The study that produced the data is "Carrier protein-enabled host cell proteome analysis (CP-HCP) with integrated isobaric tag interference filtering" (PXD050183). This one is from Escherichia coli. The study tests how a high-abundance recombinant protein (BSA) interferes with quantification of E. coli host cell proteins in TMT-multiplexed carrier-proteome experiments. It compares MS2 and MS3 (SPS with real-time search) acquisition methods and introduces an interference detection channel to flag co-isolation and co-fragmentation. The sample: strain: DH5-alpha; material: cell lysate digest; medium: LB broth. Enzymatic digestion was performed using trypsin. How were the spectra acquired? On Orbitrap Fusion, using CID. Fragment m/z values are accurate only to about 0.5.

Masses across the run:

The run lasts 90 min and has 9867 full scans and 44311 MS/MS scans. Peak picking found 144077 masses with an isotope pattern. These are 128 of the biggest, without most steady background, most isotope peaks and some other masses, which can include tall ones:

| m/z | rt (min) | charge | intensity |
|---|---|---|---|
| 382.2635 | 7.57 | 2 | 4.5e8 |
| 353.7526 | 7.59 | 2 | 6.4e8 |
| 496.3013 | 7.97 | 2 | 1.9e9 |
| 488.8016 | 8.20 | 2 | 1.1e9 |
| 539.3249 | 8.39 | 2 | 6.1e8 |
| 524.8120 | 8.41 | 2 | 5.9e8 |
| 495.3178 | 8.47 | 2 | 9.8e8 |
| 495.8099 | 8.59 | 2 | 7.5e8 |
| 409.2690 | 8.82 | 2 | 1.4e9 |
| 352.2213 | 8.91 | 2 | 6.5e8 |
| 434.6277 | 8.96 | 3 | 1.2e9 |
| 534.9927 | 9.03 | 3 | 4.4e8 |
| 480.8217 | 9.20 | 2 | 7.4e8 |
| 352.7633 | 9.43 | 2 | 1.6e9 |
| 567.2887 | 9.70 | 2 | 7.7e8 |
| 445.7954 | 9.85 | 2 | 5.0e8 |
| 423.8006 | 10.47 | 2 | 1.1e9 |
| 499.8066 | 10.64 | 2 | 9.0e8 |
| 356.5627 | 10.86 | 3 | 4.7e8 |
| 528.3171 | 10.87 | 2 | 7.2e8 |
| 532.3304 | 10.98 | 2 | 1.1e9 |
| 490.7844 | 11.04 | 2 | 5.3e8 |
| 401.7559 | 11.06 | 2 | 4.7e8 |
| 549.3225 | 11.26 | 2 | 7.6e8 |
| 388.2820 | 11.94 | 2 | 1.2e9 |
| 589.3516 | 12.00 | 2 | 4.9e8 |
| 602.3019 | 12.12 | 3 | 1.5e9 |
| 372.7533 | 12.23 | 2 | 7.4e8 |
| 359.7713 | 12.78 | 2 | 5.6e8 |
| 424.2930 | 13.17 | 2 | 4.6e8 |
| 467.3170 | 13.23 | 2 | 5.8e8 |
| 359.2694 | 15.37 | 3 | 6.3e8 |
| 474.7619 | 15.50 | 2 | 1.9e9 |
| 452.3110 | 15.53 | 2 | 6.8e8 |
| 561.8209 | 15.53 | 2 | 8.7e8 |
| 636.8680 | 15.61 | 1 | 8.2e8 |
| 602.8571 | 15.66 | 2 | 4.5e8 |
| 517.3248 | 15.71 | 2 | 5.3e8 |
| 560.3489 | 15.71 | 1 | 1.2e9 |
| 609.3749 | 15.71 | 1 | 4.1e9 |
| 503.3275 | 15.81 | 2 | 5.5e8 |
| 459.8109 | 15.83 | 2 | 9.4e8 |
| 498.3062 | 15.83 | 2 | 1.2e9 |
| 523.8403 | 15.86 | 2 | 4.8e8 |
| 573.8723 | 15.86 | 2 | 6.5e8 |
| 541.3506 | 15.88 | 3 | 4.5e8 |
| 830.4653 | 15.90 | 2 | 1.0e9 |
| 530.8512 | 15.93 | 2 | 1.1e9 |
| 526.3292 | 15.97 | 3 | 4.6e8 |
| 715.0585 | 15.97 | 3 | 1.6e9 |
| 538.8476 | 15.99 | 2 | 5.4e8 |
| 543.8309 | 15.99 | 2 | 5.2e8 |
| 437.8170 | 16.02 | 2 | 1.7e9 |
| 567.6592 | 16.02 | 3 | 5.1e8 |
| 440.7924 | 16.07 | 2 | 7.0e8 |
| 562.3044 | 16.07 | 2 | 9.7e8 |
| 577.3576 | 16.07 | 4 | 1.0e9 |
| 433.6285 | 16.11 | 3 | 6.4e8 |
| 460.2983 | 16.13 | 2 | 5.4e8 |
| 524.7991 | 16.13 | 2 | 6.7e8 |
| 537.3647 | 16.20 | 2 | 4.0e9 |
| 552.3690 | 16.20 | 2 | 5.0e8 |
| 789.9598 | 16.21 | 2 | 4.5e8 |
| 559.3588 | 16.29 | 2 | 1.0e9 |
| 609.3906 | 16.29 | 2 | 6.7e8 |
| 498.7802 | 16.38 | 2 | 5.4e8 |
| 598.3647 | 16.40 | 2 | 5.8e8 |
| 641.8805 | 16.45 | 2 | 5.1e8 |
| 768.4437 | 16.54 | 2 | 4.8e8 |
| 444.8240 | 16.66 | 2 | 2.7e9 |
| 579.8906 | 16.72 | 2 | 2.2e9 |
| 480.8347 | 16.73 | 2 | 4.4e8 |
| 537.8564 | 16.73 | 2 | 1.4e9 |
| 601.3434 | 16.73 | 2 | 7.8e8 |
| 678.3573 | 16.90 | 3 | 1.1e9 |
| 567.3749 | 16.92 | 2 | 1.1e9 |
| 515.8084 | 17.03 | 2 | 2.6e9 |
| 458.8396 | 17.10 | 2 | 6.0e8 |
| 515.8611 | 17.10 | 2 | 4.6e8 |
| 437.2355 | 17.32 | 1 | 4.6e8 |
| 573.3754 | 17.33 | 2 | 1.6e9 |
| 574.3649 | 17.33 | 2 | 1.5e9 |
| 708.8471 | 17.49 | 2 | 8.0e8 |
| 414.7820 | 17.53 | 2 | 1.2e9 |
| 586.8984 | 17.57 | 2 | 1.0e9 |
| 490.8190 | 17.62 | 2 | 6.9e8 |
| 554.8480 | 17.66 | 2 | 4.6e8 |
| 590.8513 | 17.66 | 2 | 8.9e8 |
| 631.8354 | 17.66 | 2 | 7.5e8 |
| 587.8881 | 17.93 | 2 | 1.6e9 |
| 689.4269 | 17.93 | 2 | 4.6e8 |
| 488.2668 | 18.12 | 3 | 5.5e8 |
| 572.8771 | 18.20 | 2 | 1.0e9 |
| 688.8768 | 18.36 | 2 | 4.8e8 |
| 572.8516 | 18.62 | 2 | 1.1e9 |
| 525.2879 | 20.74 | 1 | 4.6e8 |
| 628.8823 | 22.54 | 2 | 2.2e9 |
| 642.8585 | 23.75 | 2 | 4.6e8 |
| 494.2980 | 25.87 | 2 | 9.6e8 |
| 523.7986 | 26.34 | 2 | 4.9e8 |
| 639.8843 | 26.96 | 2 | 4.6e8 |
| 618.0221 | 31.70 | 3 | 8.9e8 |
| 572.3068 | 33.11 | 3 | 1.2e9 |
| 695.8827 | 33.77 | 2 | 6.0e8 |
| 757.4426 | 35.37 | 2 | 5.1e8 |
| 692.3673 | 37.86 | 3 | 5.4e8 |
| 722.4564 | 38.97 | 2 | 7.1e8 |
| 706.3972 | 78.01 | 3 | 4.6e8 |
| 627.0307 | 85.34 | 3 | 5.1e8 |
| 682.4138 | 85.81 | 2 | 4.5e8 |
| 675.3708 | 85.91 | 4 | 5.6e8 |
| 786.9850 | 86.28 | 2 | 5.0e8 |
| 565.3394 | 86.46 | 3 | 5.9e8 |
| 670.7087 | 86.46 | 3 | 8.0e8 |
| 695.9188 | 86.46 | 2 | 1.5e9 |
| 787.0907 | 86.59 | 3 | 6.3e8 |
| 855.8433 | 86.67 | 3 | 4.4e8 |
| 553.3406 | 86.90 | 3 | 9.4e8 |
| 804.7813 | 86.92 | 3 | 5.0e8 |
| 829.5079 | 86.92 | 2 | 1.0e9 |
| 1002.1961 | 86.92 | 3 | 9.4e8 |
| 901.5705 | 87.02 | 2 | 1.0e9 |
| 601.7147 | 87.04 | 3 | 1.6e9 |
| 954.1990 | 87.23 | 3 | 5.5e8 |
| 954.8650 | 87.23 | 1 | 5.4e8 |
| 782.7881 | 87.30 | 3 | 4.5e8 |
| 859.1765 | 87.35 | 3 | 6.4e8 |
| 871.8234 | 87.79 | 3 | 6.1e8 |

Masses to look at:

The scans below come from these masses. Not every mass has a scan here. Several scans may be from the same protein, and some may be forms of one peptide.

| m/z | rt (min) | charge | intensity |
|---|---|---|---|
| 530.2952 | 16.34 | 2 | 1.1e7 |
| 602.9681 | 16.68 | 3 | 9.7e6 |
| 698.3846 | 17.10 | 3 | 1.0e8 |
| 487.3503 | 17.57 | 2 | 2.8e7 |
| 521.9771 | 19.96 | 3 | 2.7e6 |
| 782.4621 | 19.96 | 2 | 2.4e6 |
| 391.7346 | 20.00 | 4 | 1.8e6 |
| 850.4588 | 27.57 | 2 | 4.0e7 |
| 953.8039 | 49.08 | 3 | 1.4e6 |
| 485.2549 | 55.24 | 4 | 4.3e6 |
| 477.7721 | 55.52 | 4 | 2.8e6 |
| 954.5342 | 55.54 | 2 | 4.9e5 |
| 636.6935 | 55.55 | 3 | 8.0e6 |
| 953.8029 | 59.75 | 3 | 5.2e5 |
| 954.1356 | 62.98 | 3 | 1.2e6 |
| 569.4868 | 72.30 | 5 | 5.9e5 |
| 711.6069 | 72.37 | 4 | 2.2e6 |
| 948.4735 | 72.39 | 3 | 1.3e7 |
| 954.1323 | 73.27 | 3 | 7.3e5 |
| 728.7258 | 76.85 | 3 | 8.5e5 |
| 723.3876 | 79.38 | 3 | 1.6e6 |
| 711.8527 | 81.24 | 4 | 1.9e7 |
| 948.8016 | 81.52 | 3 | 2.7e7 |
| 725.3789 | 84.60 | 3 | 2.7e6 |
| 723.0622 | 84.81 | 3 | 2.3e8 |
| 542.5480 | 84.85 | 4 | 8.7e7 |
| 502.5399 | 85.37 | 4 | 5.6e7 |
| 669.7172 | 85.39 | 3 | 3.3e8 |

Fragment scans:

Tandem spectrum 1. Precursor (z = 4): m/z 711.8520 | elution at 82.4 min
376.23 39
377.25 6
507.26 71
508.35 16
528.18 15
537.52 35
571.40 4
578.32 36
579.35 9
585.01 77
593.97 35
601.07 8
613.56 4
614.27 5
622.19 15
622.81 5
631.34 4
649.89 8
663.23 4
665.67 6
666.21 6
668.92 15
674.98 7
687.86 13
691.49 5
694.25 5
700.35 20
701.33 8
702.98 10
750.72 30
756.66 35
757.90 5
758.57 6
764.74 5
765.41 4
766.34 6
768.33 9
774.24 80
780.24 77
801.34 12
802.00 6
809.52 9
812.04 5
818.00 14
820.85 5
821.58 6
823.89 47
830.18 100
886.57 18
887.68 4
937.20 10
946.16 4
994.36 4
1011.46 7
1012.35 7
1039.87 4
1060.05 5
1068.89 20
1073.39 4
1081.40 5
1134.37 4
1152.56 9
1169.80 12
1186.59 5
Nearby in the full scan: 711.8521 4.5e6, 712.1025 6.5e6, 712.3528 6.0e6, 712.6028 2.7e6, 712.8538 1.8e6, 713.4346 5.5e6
Annotated peaks:
376.23	y1+ +K[TMT6plex]
507.26	y2+ +M
578.32	y3+ +A
766.34	y5+ +GM
614.27	y9++
649.89	y10++ +A
801.34	y13++ +SSE
830.18	y14++ +G
886.57	y15++ +I
937.20	y16++ +T
700.35	b5+
1186.59	b10+
593.97	b10++
774.24	b14++
809.52	b15++ +A
1011.46	b18++ +C[Carbamidomethyl]ML
1068.89	b20++ +GG
1169.80	b22++ +MA
820.85	y14-H2O++
377.25	y1+ isotope
508.35	y2+ isotope
579.35	y3+ isotope
701.33	b5+ isotope
Top hit: [TMT6plex]-N[Deamidated]GQAVGTNTIGSSEAC[Carbamidomethyl]MLGGMAMK[TMT6plex], probability 85%; else [TMT6plex]-NGQ[Deamidated]AVGTNTIGSSEAC[Carbamidomethyl]MLGGMAMK[TMT6plex], probability 5%
Too few site-determining ions to place the modification firmly.
Protein: Glutamate decarboxylase beta (gadB, P69911) (or a close relative)

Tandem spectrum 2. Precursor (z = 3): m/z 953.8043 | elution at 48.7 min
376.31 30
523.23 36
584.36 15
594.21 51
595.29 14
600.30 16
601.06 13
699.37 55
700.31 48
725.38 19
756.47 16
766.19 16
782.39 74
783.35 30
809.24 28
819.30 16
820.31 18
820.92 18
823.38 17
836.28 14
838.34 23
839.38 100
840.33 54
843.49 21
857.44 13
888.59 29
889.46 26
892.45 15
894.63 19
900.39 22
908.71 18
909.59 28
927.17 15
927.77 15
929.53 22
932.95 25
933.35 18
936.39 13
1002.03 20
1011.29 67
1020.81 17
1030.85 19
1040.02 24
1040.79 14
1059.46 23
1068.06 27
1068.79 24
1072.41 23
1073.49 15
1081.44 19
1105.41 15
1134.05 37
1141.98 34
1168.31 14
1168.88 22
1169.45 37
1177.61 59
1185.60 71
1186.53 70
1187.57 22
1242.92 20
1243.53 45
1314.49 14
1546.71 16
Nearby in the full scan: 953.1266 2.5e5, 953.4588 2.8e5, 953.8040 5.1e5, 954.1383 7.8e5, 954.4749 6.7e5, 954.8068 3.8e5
Relative to scan 1, this peptide measures about 15.01 Da heavier. Recurring here: that scan's b18++, b22++ and y1+.
Annotated peaks:
376.31	y1+ +K[TMT6plex]
523.23	y2+ +M[Oxidation]
594.21	y3+ +A
725.38	y4+ +M
782.39	y5+ +G
839.38	y6+ +G
1243.53	y9+ +C[Carbamidomethyl]ML
1314.49	y10+ +A
766.19	y12++ +SE
838.34	y14++ +GS
894.63	y15++ +I
1081.44	y19++
600.30	b4+
699.37	b5+ +V
756.47	b6+ +G
857.44	b7+ +T
1185.60	b10+ +NTI
1011.29	b18++
1068.06	b20++ +GG
1169.45	b22++ +MA
809.24	y13++ or b15++
1002.03	y17++ or b18-H2O++
595.29	y3+ isotope
783.35	y5+ isotope
840.33	y6+ isotope
Top hit: [TMT6plex]-NGQAVGTNTIGSSEAC[Carbamidomethyl]MLGGMAM[Oxidation]K[TMT6plex], probability 98%
Protein: Glutamate decarboxylase beta (gadB, P69911) (or a close relative)

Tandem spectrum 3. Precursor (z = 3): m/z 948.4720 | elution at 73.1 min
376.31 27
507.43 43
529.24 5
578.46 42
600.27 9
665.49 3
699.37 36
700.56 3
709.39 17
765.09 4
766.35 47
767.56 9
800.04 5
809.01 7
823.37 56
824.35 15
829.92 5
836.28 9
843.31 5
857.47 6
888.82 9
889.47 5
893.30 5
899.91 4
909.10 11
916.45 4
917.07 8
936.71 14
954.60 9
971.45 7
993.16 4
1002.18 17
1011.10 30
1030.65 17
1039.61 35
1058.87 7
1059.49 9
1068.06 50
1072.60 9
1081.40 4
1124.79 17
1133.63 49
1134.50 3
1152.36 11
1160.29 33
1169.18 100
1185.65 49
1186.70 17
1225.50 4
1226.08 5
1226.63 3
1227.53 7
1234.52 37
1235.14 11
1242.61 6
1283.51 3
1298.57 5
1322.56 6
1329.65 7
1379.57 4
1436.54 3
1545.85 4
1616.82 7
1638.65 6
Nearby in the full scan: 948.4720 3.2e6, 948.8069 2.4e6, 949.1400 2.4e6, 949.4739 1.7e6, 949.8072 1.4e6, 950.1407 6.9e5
Compared with scan 1, this peptide measures about 0.98 Da lighter. The peaks in common include scan 1's b18++, y1+, y2+, y3+, y5+ and y14++.
Annotated peaks:
376.31	y1+ +K[TMT6plex]
507.43	y2+ +M
578.46	y3+ +A
709.39	y4+ +M
766.35	y5+ +G
823.37	y6+ +G
936.71	y7+ +L
1227.53	y9+ +C[Carbamidomethyl]M
1298.57	y10+ +A
829.92	y14++
529.24	b3+ +[TMT6plex]-NGQ
600.27	b4+ +A
699.37	b5+ +V
857.47	b7+ +GT
971.45	b8+ +N
1072.60	b9+ +T
1185.65	b10+ +I
1242.61	b11+ +G
1329.65	b12+ +S
665.49	b12++
1545.85	b14+ +SE
1616.82	b15+ +A
809.01	b15++
888.82	b16++ +C[Carbamidomethyl]
1011.10	b18++ +ML
1039.61	b19++ +G
1068.06	b20++ +G
1133.63	b21++ +M
1169.18	b22++ +A
1234.52	b23++ +M
800.04	b15-H2O++
1002.18	b18-H2O++
1030.65	b19-H2O++
1124.79	b21-H2O++
1160.29	b22-H2O++
954.60	b17++ or b8-NH3+
1059.49	b20-H2O++ or b20-NH3++
700.56	b5+ isotope
824.35	y6+ isotope
1186.70	b10+ isotope
Top hit: [TMT6plex]-NGQAVGTNTIGSSEAC[Carbamidomethyl]MLGGMAMK[TMT6plex], probability 99%
Protein: Glutamate decarboxylase beta (gadB, P69911) (or a close relative)

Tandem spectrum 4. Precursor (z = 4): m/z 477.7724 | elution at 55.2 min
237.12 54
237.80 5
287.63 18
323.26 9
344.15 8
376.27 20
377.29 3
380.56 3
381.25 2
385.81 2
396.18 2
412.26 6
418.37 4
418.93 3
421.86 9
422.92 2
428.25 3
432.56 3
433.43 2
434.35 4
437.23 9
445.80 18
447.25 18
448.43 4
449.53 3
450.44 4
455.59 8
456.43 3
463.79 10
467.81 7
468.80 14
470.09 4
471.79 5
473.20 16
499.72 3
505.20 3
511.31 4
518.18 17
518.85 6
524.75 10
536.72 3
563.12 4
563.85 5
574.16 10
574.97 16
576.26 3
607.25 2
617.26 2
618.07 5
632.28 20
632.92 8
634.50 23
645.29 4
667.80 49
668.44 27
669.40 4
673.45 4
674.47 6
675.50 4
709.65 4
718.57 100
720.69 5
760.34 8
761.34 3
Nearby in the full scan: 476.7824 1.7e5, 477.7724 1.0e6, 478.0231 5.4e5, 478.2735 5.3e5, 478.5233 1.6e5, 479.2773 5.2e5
Annotated peaks:
376.27	y1+ +K[TMT6plex]
237.12	y2++ +P
518.18	y7++
574.97	y8++ +L
632.28	y9++ +D
421.86	y9+++
667.80	y10++ +A
445.80	y10+++
344.15	b1+ +[TMT6plex]-N
287.63	b3++ +MV
645.29	b4+ +A
323.26	b4++
760.34	b5+ +D
437.23	b6++ +L
634.50	b9++ +WHA
718.57	b11++ +PA
447.25	a2+
377.29	y1+ isotope
761.34	b5+ isotope
Top hit: [TMT6plex]-NMVADLWHAPAPK[TMT6plex], probability 99%
Protein: Glutamate decarboxylase beta (gadB, P69911) (or a close relative)

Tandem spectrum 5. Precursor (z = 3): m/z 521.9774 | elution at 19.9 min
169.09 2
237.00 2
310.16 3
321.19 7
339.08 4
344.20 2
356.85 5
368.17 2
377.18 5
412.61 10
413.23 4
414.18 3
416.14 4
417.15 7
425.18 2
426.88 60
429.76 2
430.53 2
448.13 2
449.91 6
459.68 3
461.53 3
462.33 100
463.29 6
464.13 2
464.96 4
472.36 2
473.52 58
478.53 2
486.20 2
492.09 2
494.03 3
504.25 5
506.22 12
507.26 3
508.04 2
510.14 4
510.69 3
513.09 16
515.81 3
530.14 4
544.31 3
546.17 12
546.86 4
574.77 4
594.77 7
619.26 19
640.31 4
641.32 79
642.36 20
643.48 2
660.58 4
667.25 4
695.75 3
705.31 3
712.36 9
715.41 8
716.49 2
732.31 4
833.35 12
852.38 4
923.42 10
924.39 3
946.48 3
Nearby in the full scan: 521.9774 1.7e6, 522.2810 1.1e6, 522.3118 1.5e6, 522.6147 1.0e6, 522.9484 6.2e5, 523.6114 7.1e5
Relative to scan 4, the neutral mass is about 344.15 Da lighter. The peaks in common include scan 4's y8++. Shifted by that mass, divided by the ion's charge: that scan's b5+ to 416.14 (b2+ here), b9++ to 462.33 (b6++ here), b11++ to 546.17 (b8++ here).
Annotated peaks:
473.52	y2+ +PK[TMT6plex]
544.31	y3+ +A
641.32	y4+ +P
321.19	y4++
712.36	y5+ +A
356.85	y5++
574.77	y8++ +LWH
416.14	b2+ +[TMT6plex]-AD
715.41	b4+ +LW
852.38	b5+ +H
426.88	b5++
923.42	b6+ +A
462.33	b6++
510.69	b7++ +P
546.17	b8++ +A
594.77	b9++ +P
642.36	y4+ isotope
716.49	b4+ isotope
924.39	b6+ isotope
Top hit: [TMT6plex]-ADLWHAPAPK[TMT6plex], probability 99%
Protein: Glutamate decarboxylase beta (gadB, P69911) (or a close relative)

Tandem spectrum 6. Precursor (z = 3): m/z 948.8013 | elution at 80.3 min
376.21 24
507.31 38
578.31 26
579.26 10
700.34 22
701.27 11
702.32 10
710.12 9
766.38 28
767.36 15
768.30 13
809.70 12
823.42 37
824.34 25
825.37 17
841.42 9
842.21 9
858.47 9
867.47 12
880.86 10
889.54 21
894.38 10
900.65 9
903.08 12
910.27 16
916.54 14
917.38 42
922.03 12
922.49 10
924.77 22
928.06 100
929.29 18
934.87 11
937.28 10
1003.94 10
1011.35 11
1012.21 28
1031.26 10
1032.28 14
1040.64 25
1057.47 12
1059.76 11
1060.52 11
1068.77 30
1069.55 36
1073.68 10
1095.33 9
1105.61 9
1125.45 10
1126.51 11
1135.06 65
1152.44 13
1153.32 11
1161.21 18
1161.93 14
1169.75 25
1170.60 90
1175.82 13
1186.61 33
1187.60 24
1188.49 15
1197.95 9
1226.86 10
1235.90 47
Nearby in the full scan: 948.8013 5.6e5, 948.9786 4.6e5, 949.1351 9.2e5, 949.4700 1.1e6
The same neutral mass as scan 1, in a different charge state, but 2 min earlier. Shared peaks include that scan's b10+, b18++, b20++, b22++, y1+, y2+, y3+ and y5+.
Annotated peaks:
376.21	y1+ +K[TMT6plex]
507.31	y2+ +M
578.31	y3+ +A
766.38	y5+ +GM
823.42	y6+ +G
700.34	b5+
858.47	b7+ +GT
1186.61	b10+ +NTI
889.54	b16++
1011.35	b18++ +ML
1068.77	b20++ +GG
1169.75	b22++ +MA
928.06	y16-H2O++
841.42	b7-NH3+
579.26	y3+ isotope
701.27	b5+ isotope
767.36	y5+ isotope
824.34	y6+ isotope
1187.60	b10+ isotope
Top hit: [TMT6plex]-N[Deamidated]GQAVGTNTIGSSEAC[Carbamidomethyl]MLGGMAMK[TMT6plex], probability 80%; else [TMT6plex]-NGQ[Deamidated]AVGTNTIGSSEAC[Carbamidomethyl]MLGGMAMK[TMT6plex], probability 5%
Too few site-determining ions to place the modification firmly.
Protein: Glutamate decarboxylase beta (gadB, P69911) (or a close relative)

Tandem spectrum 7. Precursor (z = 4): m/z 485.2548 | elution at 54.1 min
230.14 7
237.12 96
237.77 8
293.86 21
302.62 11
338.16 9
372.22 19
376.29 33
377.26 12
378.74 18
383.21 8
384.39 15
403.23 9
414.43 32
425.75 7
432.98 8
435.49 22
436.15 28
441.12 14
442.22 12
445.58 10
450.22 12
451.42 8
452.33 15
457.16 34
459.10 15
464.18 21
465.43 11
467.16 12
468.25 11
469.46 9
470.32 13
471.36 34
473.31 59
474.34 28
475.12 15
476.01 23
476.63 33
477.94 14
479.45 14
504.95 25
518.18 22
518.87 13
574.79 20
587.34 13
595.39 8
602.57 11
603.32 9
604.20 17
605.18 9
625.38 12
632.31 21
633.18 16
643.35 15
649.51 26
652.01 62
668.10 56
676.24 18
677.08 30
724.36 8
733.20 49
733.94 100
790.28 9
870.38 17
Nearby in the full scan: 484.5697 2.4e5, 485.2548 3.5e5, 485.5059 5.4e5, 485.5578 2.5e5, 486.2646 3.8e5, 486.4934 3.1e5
Compared with scan 4, the neutral mass is about 29.93 Da heavier. Recurring here: scan 4's y1+, y2++, y8++, y9++ and y10++. Moved by the same mass, divided by the ion's charge: scan 4's b5+ to 790.28 (b7+ here), b6++ to 452.33 (b8++ here), b9++ to 649.51 (b11++ here), b11++ to 733.20 (b13++ here).
Annotated peaks:
376.29	y1+ +K[TMT6plex]
473.31	y2+ +P
237.12	y2++
425.75	y6++
574.79	y8++ +LW
632.31	y9++ +D
668.10	y10++ +A
604.20	b5+
790.28	b7+ +AD
452.33	b8++ +L
649.51	b11++ +WHA
733.20	b13++ +PA
377.26	y1+ isotope
605.18	b5+ isotope
Top hit: C[Carbamidomethyl]VNMVADLWHAPAPK[TMT6plex], probability 99%
Protein: Glutamate decarboxylase beta (gadB, P69911) (or a close relative)

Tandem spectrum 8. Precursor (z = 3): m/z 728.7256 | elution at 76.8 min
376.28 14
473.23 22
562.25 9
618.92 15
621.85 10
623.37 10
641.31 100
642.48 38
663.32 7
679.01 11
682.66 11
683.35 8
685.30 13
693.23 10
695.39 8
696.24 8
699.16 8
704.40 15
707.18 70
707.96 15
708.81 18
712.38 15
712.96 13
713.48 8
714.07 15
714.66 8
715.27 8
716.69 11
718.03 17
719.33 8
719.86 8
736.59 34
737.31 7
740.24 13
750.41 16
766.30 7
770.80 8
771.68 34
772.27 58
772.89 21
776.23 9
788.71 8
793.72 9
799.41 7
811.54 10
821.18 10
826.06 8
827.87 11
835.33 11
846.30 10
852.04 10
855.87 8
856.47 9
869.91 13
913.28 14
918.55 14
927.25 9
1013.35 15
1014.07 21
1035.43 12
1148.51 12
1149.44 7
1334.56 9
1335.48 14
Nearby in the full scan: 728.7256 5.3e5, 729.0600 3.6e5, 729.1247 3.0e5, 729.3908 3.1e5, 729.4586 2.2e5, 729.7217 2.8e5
Annotated peaks: none made
Top hit: not identified

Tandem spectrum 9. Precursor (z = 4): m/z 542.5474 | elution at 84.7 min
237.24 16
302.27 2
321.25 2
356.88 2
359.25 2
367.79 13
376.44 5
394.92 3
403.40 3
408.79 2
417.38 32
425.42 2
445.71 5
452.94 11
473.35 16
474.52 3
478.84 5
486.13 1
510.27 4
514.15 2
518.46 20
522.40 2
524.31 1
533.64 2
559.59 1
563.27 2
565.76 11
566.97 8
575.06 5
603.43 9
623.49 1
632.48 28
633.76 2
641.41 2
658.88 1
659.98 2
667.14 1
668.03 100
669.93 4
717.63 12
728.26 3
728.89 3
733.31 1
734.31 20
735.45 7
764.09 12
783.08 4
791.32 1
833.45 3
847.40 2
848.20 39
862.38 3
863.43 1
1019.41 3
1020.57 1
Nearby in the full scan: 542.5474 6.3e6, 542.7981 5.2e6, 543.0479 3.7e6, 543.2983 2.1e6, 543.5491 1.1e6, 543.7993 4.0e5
Compared with scan 7, the neutral mass is about 229.17 Da heavier. Shared peaks include that scan's y1+, y2+, y2++, y6++, y8++, y9++ and y10++. Moved by the same mass, divided by the ion's charge: scan 7's b5+ to 833.45, b7+ to 1019.41, b11++ to 764.09, b13++ to 848.20.
Annotated peaks:
376.44	y1+ +K[TMT6plex]
473.35	y2+ +P
237.24	y2++
641.41	y4+ +PA
321.25	y4++
425.42	y6++ +HA
518.46	y7++ +W
575.06	y8++ +L
632.48	y9++ +D
668.03	y10++ +A
717.63	y11++ +V
478.84	y11+++
783.08	y12++ +M
603.43	b3+ +[TMT6plex]-C[Carbamidomethyl]VN
734.31	b4+ +M
367.79	b4++
833.45	b5+ +V
417.38	b5++
452.94	b6++ +A
1019.41	b7+ +D
510.27	b7++
659.98	b9++ +LW
764.09	b11++ +HA
848.20	b13++ +PA
474.52	y2+ isotope
735.45	b4+ isotope
1020.57	b7+ isotope
Top hit: [TMT6plex]-C[Carbamidomethyl]VNMVADLWHAPAPK[TMT6plex], probability 99%
Protein: Glutamate decarboxylase beta (gadB, P69911) (or a close relative)

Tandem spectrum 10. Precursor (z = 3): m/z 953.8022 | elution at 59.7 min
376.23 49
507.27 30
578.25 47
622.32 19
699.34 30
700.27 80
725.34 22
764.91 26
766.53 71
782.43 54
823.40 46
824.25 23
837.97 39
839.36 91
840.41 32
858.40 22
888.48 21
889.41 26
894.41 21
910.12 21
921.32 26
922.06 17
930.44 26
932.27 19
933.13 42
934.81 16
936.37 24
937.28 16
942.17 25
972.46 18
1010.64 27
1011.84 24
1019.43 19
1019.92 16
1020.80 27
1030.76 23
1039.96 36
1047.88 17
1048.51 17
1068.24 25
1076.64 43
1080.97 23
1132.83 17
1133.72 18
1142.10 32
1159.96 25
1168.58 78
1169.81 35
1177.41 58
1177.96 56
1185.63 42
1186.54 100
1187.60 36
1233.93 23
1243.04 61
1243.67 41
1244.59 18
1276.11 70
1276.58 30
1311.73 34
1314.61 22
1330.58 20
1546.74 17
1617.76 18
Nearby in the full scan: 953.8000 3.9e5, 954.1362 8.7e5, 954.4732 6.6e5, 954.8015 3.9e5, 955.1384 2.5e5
Same precursor as scan 2, but 11 min later. A modification may sit on another residue here, which would move the fragments between the two sites. Recurring here: that scan's y4+, y5+, y6+, y9+, y10+, y14++, y15++ and y19++.
Annotated peaks:
376.23	y1+ +K[TMT6plex]
507.27	y2+ +M
578.25	y3+ +A
725.34	y4+ +M[Oxidation]
782.43	y5+ +G
839.36	y6+ +G
1243.67	y9+ +C[Carbamidomethyl]ML
1314.61	y10+ +A
1617.76	y13+ +SSE
837.97	y14++ +G
894.41	y15++ +I
1080.97	y19++
699.34	b5+
1185.63	b10+
889.41	b16++
1039.96	b19++ +MLG
1068.24	b20++ +G
1177.41	b22++ +M[Oxidation]A
1243.04	b23++ +M
1030.76	b19-H2O++
840.41	y6+ isotope
1244.59	y9+ isotope
Top hit: [TMT6plex]-NGQAVGTNTIGSSEAC[Carbamidomethyl]MLGGM[Oxidation]AMK[TMT6plex], probability 55%; else [TMT6plex]-NGQAVGTNTIGSSEAC[Carbamidomethyl]M[Oxidation]LGGMAMK[TMT6plex], probability 40%
Too few site-determining ions to place the modification firmly.
Protein: Glutamate decarboxylase beta (gadB, P69911) (or a close relative)

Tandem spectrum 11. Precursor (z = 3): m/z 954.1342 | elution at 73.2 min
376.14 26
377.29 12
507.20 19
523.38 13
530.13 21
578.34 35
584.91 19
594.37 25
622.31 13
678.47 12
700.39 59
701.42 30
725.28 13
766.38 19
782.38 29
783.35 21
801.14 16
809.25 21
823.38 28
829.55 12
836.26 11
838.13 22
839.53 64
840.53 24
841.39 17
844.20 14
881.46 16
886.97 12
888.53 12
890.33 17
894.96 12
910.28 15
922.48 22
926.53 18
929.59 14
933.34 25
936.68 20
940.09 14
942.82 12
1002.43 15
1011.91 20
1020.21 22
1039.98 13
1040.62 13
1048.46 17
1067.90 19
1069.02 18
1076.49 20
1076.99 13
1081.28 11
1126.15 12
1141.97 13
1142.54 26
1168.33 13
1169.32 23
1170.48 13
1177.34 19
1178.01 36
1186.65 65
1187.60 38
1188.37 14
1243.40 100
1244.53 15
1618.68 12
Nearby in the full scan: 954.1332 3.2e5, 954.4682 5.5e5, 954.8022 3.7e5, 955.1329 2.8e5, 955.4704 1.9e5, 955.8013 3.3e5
Relative to scan 2, the neutral mass is about 0.99 Da heavier. The peaks in common include scan 2's y1+, y4+, y5+, y6+, y14++ and y19++.
Annotated peaks:
376.14	y1+ +K[TMT6plex]
507.20	y2+ +M
578.34	y3+ +A
725.28	y4+ +M[Oxidation]
782.38	y5+ +G
839.53	y6+ +G
838.13	y14++
1081.28	y19++
530.13	b3+ +[TMT6plex]-N[Deamidated]GQ
700.39	b5+ +AV
1186.65	b10+
1011.91	b18++
1039.98	b19++ +G
1141.97	b21++ +GM[Oxidation]
1178.01	b22++ +A
622.31	y9++ or b11++
809.25	y13++ or b15++
1002.43	y17++ or b18-H2O++
1243.40	y9+ or b23++
701.42	b5+ isotope
840.53	y6+ isotope
1187.60	b10+ isotope
Top hit: [TMT6plex]-N[Deamidated]GQAVGTNTIGSSEAC[Carbamidomethyl]MLGGM[Oxidation]AMK[TMT6plex], probability 50%; else [TMT6plex]-N[Deamidated]GQAVGTNTIGSSEAC[Carbamidomethyl]M[Oxidation]LGGMAMK[TMT6plex], probability 25%; else [TMT6plex]-N[Deamidated]GQAVGTNTIGSSEAC[Carbamidomethyl]MLGGMAM[Oxidation]K[TMT6plex], probability 15%
Too few site-determining ions to place the modification firmly.
Protein: Glutamate decarboxylase beta (gadB, P69911) (or a close relative)

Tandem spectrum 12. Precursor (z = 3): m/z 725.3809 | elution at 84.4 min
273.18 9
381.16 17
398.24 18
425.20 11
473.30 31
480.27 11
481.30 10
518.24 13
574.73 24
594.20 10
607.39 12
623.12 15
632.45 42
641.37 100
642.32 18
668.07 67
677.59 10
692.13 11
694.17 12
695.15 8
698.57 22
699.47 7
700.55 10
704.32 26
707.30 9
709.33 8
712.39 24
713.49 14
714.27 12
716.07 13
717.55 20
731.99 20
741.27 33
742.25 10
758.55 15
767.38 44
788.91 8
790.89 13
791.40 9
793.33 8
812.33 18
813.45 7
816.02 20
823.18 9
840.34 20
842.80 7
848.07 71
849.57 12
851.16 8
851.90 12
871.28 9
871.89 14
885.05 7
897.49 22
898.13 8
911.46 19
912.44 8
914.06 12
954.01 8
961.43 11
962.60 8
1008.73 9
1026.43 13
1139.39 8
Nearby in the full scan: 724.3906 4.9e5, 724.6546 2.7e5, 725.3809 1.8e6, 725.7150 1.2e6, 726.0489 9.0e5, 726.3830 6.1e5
Compared with scan 9, this peptide measures about 6.96 Da heavier. Recurring here: that scan's y2+, y4+, y6++, y7++, y8++, y9++, y10++ and y11++. Shifted by that mass, divided by the ion's charge: scan 9's b4+ to 741.27, b5+ to 840.34, b7+ to 1026.43, b11++ to 767.38, b13++ to 851.90.
Annotated peaks:
473.30	y2+ +PK[TMT6plex]
641.37	y4+ +PA
712.39	y5+ +A
849.57	y6+ +H
425.20	y6++
518.24	y7++ +W
574.73	y8++ +L
632.45	y9++ +D
668.07	y10++ +A
717.55	y11++ +V
790.89	y12++ +M[Oxidation]
848.07	y13++ +N
897.49	y14++ +V
381.16	b1+ +[TMT6plex]-C[Trioxidation]
480.27	b2+ +V
594.20	b3+ +N
741.27	b4+ +M[Oxidation]
840.34	b5+ +V
911.46	b6+ +A
1026.43	b7+ +D
731.99	b10++ +LWH
767.38	b11++ +A
816.02	b12++ +P
851.90	b13++ +A
812.33	a5+
642.32	y4+ isotope
713.49	y5+ isotope
742.25	b4+ isotope
912.44	b6+ isotope
Top hit: [TMT6plex]-C[Trioxidation]VNM[Oxidation]VADLWHAPAPK[TMT6plex], probability 90%
Protein: Glutamate decarboxylase beta (gadB, P69911) (or a close relative)

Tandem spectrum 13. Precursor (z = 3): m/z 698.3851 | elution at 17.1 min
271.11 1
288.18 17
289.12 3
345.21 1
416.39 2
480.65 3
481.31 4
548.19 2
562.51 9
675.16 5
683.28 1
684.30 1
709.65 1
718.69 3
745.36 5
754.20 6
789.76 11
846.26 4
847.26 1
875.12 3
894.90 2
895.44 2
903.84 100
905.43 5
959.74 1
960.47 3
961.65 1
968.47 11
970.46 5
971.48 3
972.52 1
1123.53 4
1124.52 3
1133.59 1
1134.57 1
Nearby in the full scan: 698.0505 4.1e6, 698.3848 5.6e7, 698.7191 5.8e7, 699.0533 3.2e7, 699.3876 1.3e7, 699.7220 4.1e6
Annotated peaks:
288.18	y2+ +LR
745.36	y7+
970.46	y9+ +PQ
1133.59	y10+ +Y
875.12	y13++ +K[TMT6plex]EE
416.39	b3++ +[TMT6plex]-DK[TMT6plex]E
960.47	b4+ +E
480.65	b4++
1123.53	b5+ +Y
562.51	b5++
789.76	b10++
903.84	b12++ +ID
961.65	b4+ isotope
971.48	y9+ isotope
1124.52	b5+ isotope
Top hit: [TMT6plex]-DK[TMT6plex]EEYPQSAAIDLR, probability 99%
Protein: Glutamate decarboxylase beta (gadB, P69911) (or a close relative)

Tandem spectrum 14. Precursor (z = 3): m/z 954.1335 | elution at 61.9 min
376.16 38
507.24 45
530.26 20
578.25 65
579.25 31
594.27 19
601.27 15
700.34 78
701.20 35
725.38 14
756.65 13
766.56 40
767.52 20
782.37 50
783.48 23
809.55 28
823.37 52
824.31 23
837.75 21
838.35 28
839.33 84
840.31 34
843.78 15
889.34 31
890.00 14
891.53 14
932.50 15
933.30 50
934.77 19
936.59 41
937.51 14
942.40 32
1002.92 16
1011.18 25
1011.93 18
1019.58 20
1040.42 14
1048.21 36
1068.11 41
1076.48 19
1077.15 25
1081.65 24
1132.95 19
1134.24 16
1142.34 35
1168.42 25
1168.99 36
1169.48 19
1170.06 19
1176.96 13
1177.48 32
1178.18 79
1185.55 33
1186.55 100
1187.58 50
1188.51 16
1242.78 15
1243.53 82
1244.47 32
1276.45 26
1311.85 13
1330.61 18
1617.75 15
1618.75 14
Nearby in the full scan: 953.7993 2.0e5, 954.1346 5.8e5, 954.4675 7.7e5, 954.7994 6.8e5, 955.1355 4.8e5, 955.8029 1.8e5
Relative to scan 2, this peptide measures about 0.99 Da heavier. Shared peaks include that scan's y1+, y4+, y5+, y6+ and y14++.
Annotated peaks:
376.16	y1+ +K[TMT6plex]
507.24	y2+ +M
578.25	y3+ +A
725.38	y4+ +M[Oxidation]
782.37	y5+ +G
839.33	y6+ +G
838.35	y14++
530.26	b3+ +[TMT6plex]-N[Deamidated]GQ
601.27	b4+ +A
700.34	b5+ +V
1186.55	b10+
1330.61	b12+ +GS
889.34	b16++
1011.93	b18++ +ML
1040.42	b19++ +G
1142.34	b21++ +GM[Oxidation]
1177.48	b22++ +A
1132.95	b21-H2O++
809.55	b15++ or y13++
1243.53	y9+ or b11+
1617.75	b15+ or y13+
579.25	y3+ isotope
701.20	b5+ isotope
783.48	y5+ isotope
840.31	y6+ isotope
1187.58	b10+ isotope
Top hit: [TMT6plex]-N[Deamidated]GQAVGTNTIGSSEAC[Carbamidomethyl]MLGGM[Oxidation]AMK[TMT6plex], probability 80%; else [TMT6plex]-NGQAVGTN[Deamidated]TIGSSEAC[Carbamidomethyl]M[Oxidation]LGGMAMK[TMT6plex], probability 10%; else [TMT6plex]-NGQ[Deamidated]AVGTNTIGSSEAC[Carbamidomethyl]MLGGM[Oxidation]AMK[TMT6plex], probability 5%
Too few site-determining ions to place the modification firmly.
Protein: Glutamate decarboxylase beta (gadB, P69911) (or a close relative)

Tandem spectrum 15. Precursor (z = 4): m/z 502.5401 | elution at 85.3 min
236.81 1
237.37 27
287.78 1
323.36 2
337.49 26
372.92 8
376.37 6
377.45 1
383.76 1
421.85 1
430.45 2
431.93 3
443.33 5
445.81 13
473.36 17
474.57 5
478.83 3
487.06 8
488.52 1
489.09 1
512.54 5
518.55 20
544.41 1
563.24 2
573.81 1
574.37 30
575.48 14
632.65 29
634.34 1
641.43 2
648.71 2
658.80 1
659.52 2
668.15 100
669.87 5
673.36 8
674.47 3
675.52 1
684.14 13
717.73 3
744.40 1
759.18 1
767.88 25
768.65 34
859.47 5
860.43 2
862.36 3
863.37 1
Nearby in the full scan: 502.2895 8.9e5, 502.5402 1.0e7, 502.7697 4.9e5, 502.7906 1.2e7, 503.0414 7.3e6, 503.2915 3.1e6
Compared with scan 7, this peptide measures about 69.14 Da heavier. Shared peaks include that scan's y1+, y2+, y2++, y9++ and y10++. Shifted by that mass, divided by the ion's charge: scan 7's b5+ to 673.36 (b4+ here), b7+ to 859.47 (b6+ here), b8++ to 487.06 (b7++ here), b11++ to 684.14 (b10++ here), b13++ to 767.88 (b12++ here).
Annotated peaks:
376.37	y1+ +K[TMT6plex]
473.36	y2+ +P
237.37	y2++
518.55	y7++
632.65	y9++ +DL
668.15	y10++ +A
445.81	y10+++
717.73	y11++ +V
443.33	b2+ +[TMT6plex]-VN
574.37	b3+ +M
673.36	b4+ +V
337.49	b4++
859.47	b6+ +AD
487.06	b7++ +L
684.14	b10++ +WHA
767.88	b12++ +PA
377.45	y1+ isotope
575.48	b3+ isotope
674.47	b4+ isotope
860.43	b6+ isotope
Top hit: [TMT6plex]-VNMVADLWHAPAPK[TMT6plex], probability 99%
Protein: Glutamate decarboxylase beta (gadB, P69911) (or a close relative)

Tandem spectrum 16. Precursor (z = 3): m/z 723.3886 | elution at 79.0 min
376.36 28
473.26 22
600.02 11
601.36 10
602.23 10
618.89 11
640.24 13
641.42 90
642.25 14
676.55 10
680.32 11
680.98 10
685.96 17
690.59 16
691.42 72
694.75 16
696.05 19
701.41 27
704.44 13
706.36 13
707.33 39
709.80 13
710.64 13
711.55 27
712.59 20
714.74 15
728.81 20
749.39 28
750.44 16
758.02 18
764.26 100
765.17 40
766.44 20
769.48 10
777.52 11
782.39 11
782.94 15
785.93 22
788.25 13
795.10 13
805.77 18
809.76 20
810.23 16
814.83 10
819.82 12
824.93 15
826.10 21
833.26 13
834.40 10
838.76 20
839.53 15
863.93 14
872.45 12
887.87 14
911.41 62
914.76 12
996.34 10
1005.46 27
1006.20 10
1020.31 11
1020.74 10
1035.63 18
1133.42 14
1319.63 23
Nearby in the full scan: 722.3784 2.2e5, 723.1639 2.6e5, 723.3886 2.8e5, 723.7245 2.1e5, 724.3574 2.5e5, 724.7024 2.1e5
Compared with scan 9, this peptide measures about 0.98 Da heavier. Shared peaks include scan 9's b11++, y1+, y2+, y4+ and y12++.
Annotated peaks:
376.36	y1+ +K[TMT6plex]
473.26	y2+ +P
641.42	y4+ +PA
1035.63	y7+ +WHA
782.94	y12++
1319.63	b9+
728.81	b10++ +H
764.26	b11++ +A
707.33	a4+
642.25	y4+ isotope
Top hit: [TMT6plex]-C[Carbamidomethyl]VN[Deamidated]MVADLWHAPAPK[TMT6plex], probability 90%
Protein: Glutamate decarboxylase beta (gadB, P69911) (or a close relative)

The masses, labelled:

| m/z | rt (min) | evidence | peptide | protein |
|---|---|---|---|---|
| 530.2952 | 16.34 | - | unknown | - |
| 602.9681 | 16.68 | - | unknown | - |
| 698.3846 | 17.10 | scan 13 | [TMT6plex]-DK[TMT6plex]EEYPQSAAIDLR | gadB (or a close relative) |
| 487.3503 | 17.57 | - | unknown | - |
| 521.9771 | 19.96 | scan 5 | [TMT6plex]-ADLWHAPAPK[TMT6plex] | gadB (or a close relative) |
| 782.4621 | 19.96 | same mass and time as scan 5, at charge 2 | [TMT6plex]-ADLWHAPAPK[TMT6plex] | gadB (or a close relative) |
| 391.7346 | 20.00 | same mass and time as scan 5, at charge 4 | [TMT6plex]-ADLWHAPAPK[TMT6plex] | gadB (or a close relative) |
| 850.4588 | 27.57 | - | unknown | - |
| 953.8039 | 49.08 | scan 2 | [TMT6plex]-NGQAVGTNTIGSSEAC[Carbamidomethyl]MLGGMAM[Oxidation]K[TMT6plex] | gadB (or a close relative) |
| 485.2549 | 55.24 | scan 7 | C[Carbamidomethyl]VNMVADLWHAPAPK[TMT6plex] | gadB (or a close relative) |
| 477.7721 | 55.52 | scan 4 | [TMT6plex]-NMVADLWHAPAPK[TMT6plex] | gadB (or a close relative) |
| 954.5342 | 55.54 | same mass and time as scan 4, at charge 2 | [TMT6plex]-NMVADLWHAPAPK[TMT6plex] | gadB (or a close relative) |
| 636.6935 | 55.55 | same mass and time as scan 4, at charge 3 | [TMT6plex]-NMVADLWHAPAPK[TMT6plex] | gadB (or a close relative) |
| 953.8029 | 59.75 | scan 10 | [TMT6plex]-NGQAVGTNTIGSSEAC[Carbamidomethyl]MLGGM[Oxidation]AMK[TMT6plex] (site uncertain) | gadB (or a close relative) |
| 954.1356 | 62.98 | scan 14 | [TMT6plex]-N[Deamidated]GQAVGTNTIGSSEAC[Carbamidomethyl]MLGGM[Oxidation]AMK[TMT6plex] (site uncertain) | gadB (or a close relative) |
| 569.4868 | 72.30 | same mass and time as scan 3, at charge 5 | [TMT6plex]-NGQAVGTNTIGSSEAC[Carbamidomethyl]MLGGMAMK[TMT6plex] | gadB (or a close relative) |
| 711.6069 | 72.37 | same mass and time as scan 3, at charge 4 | [TMT6plex]-NGQAVGTNTIGSSEAC[Carbamidomethyl]MLGGMAMK[TMT6plex] | gadB (or a close relative) |
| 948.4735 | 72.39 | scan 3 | [TMT6plex]-NGQAVGTNTIGSSEAC[Carbamidomethyl]MLGGMAMK[TMT6plex] | gadB (or a close relative) |
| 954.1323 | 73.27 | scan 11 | [TMT6plex]-N[Deamidated]GQAVGTNTIGSSEAC[Carbamidomethyl]MLGGM[Oxidation]AMK[TMT6plex] (site uncertain) | gadB (or a close relative) |
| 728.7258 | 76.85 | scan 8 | unknown | - |
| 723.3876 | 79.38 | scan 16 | [TMT6plex]-C[Carbamidomethyl]VN[Deamidated]MVADLWHAPAPK[TMT6plex] | gadB (or a close relative) |
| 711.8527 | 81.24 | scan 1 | [TMT6plex]-N[Deamidated]GQAVGTNTIGSSEAC[Carbamidomethyl]MLGGMAMK[TMT6plex] (site uncertain) | gadB (or a close relative) |
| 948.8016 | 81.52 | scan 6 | [TMT6plex]-N[Deamidated]GQAVGTNTIGSSEAC[Carbamidomethyl]MLGGMAMK[TMT6plex] (site uncertain) | gadB (or a close relative) |
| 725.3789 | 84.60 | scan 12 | [TMT6plex]-C[Trioxidation]VNM[Oxidation]VADLWHAPAPK[TMT6plex] | gadB (or a close relative) |
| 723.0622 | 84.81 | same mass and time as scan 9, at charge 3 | [TMT6plex]-C[Carbamidomethyl]VNMVADLWHAPAPK[TMT6plex] | gadB (or a close relative) |
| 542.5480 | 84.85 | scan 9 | [TMT6plex]-C[Carbamidomethyl]VNMVADLWHAPAPK[TMT6plex] | gadB (or a close relative) |
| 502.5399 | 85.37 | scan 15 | [TMT6plex]-VNMVADLWHAPAPK[TMT6plex] | gadB (or a close relative) |
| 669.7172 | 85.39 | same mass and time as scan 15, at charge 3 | [TMT6plex]-VNMVADLWHAPAPK[TMT6plex] | gadB (or a close relative) |

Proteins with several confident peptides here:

- Scans 1, 2, 3, 4, 5, 6, 7, 9, 10, 11, 12, 13, 14, 15 and 16: 6 peptides of Glutamate decarboxylase beta (gadB, P69911). These scans cover residues 86-138 of its 466 residues. Each could also come from a close relative.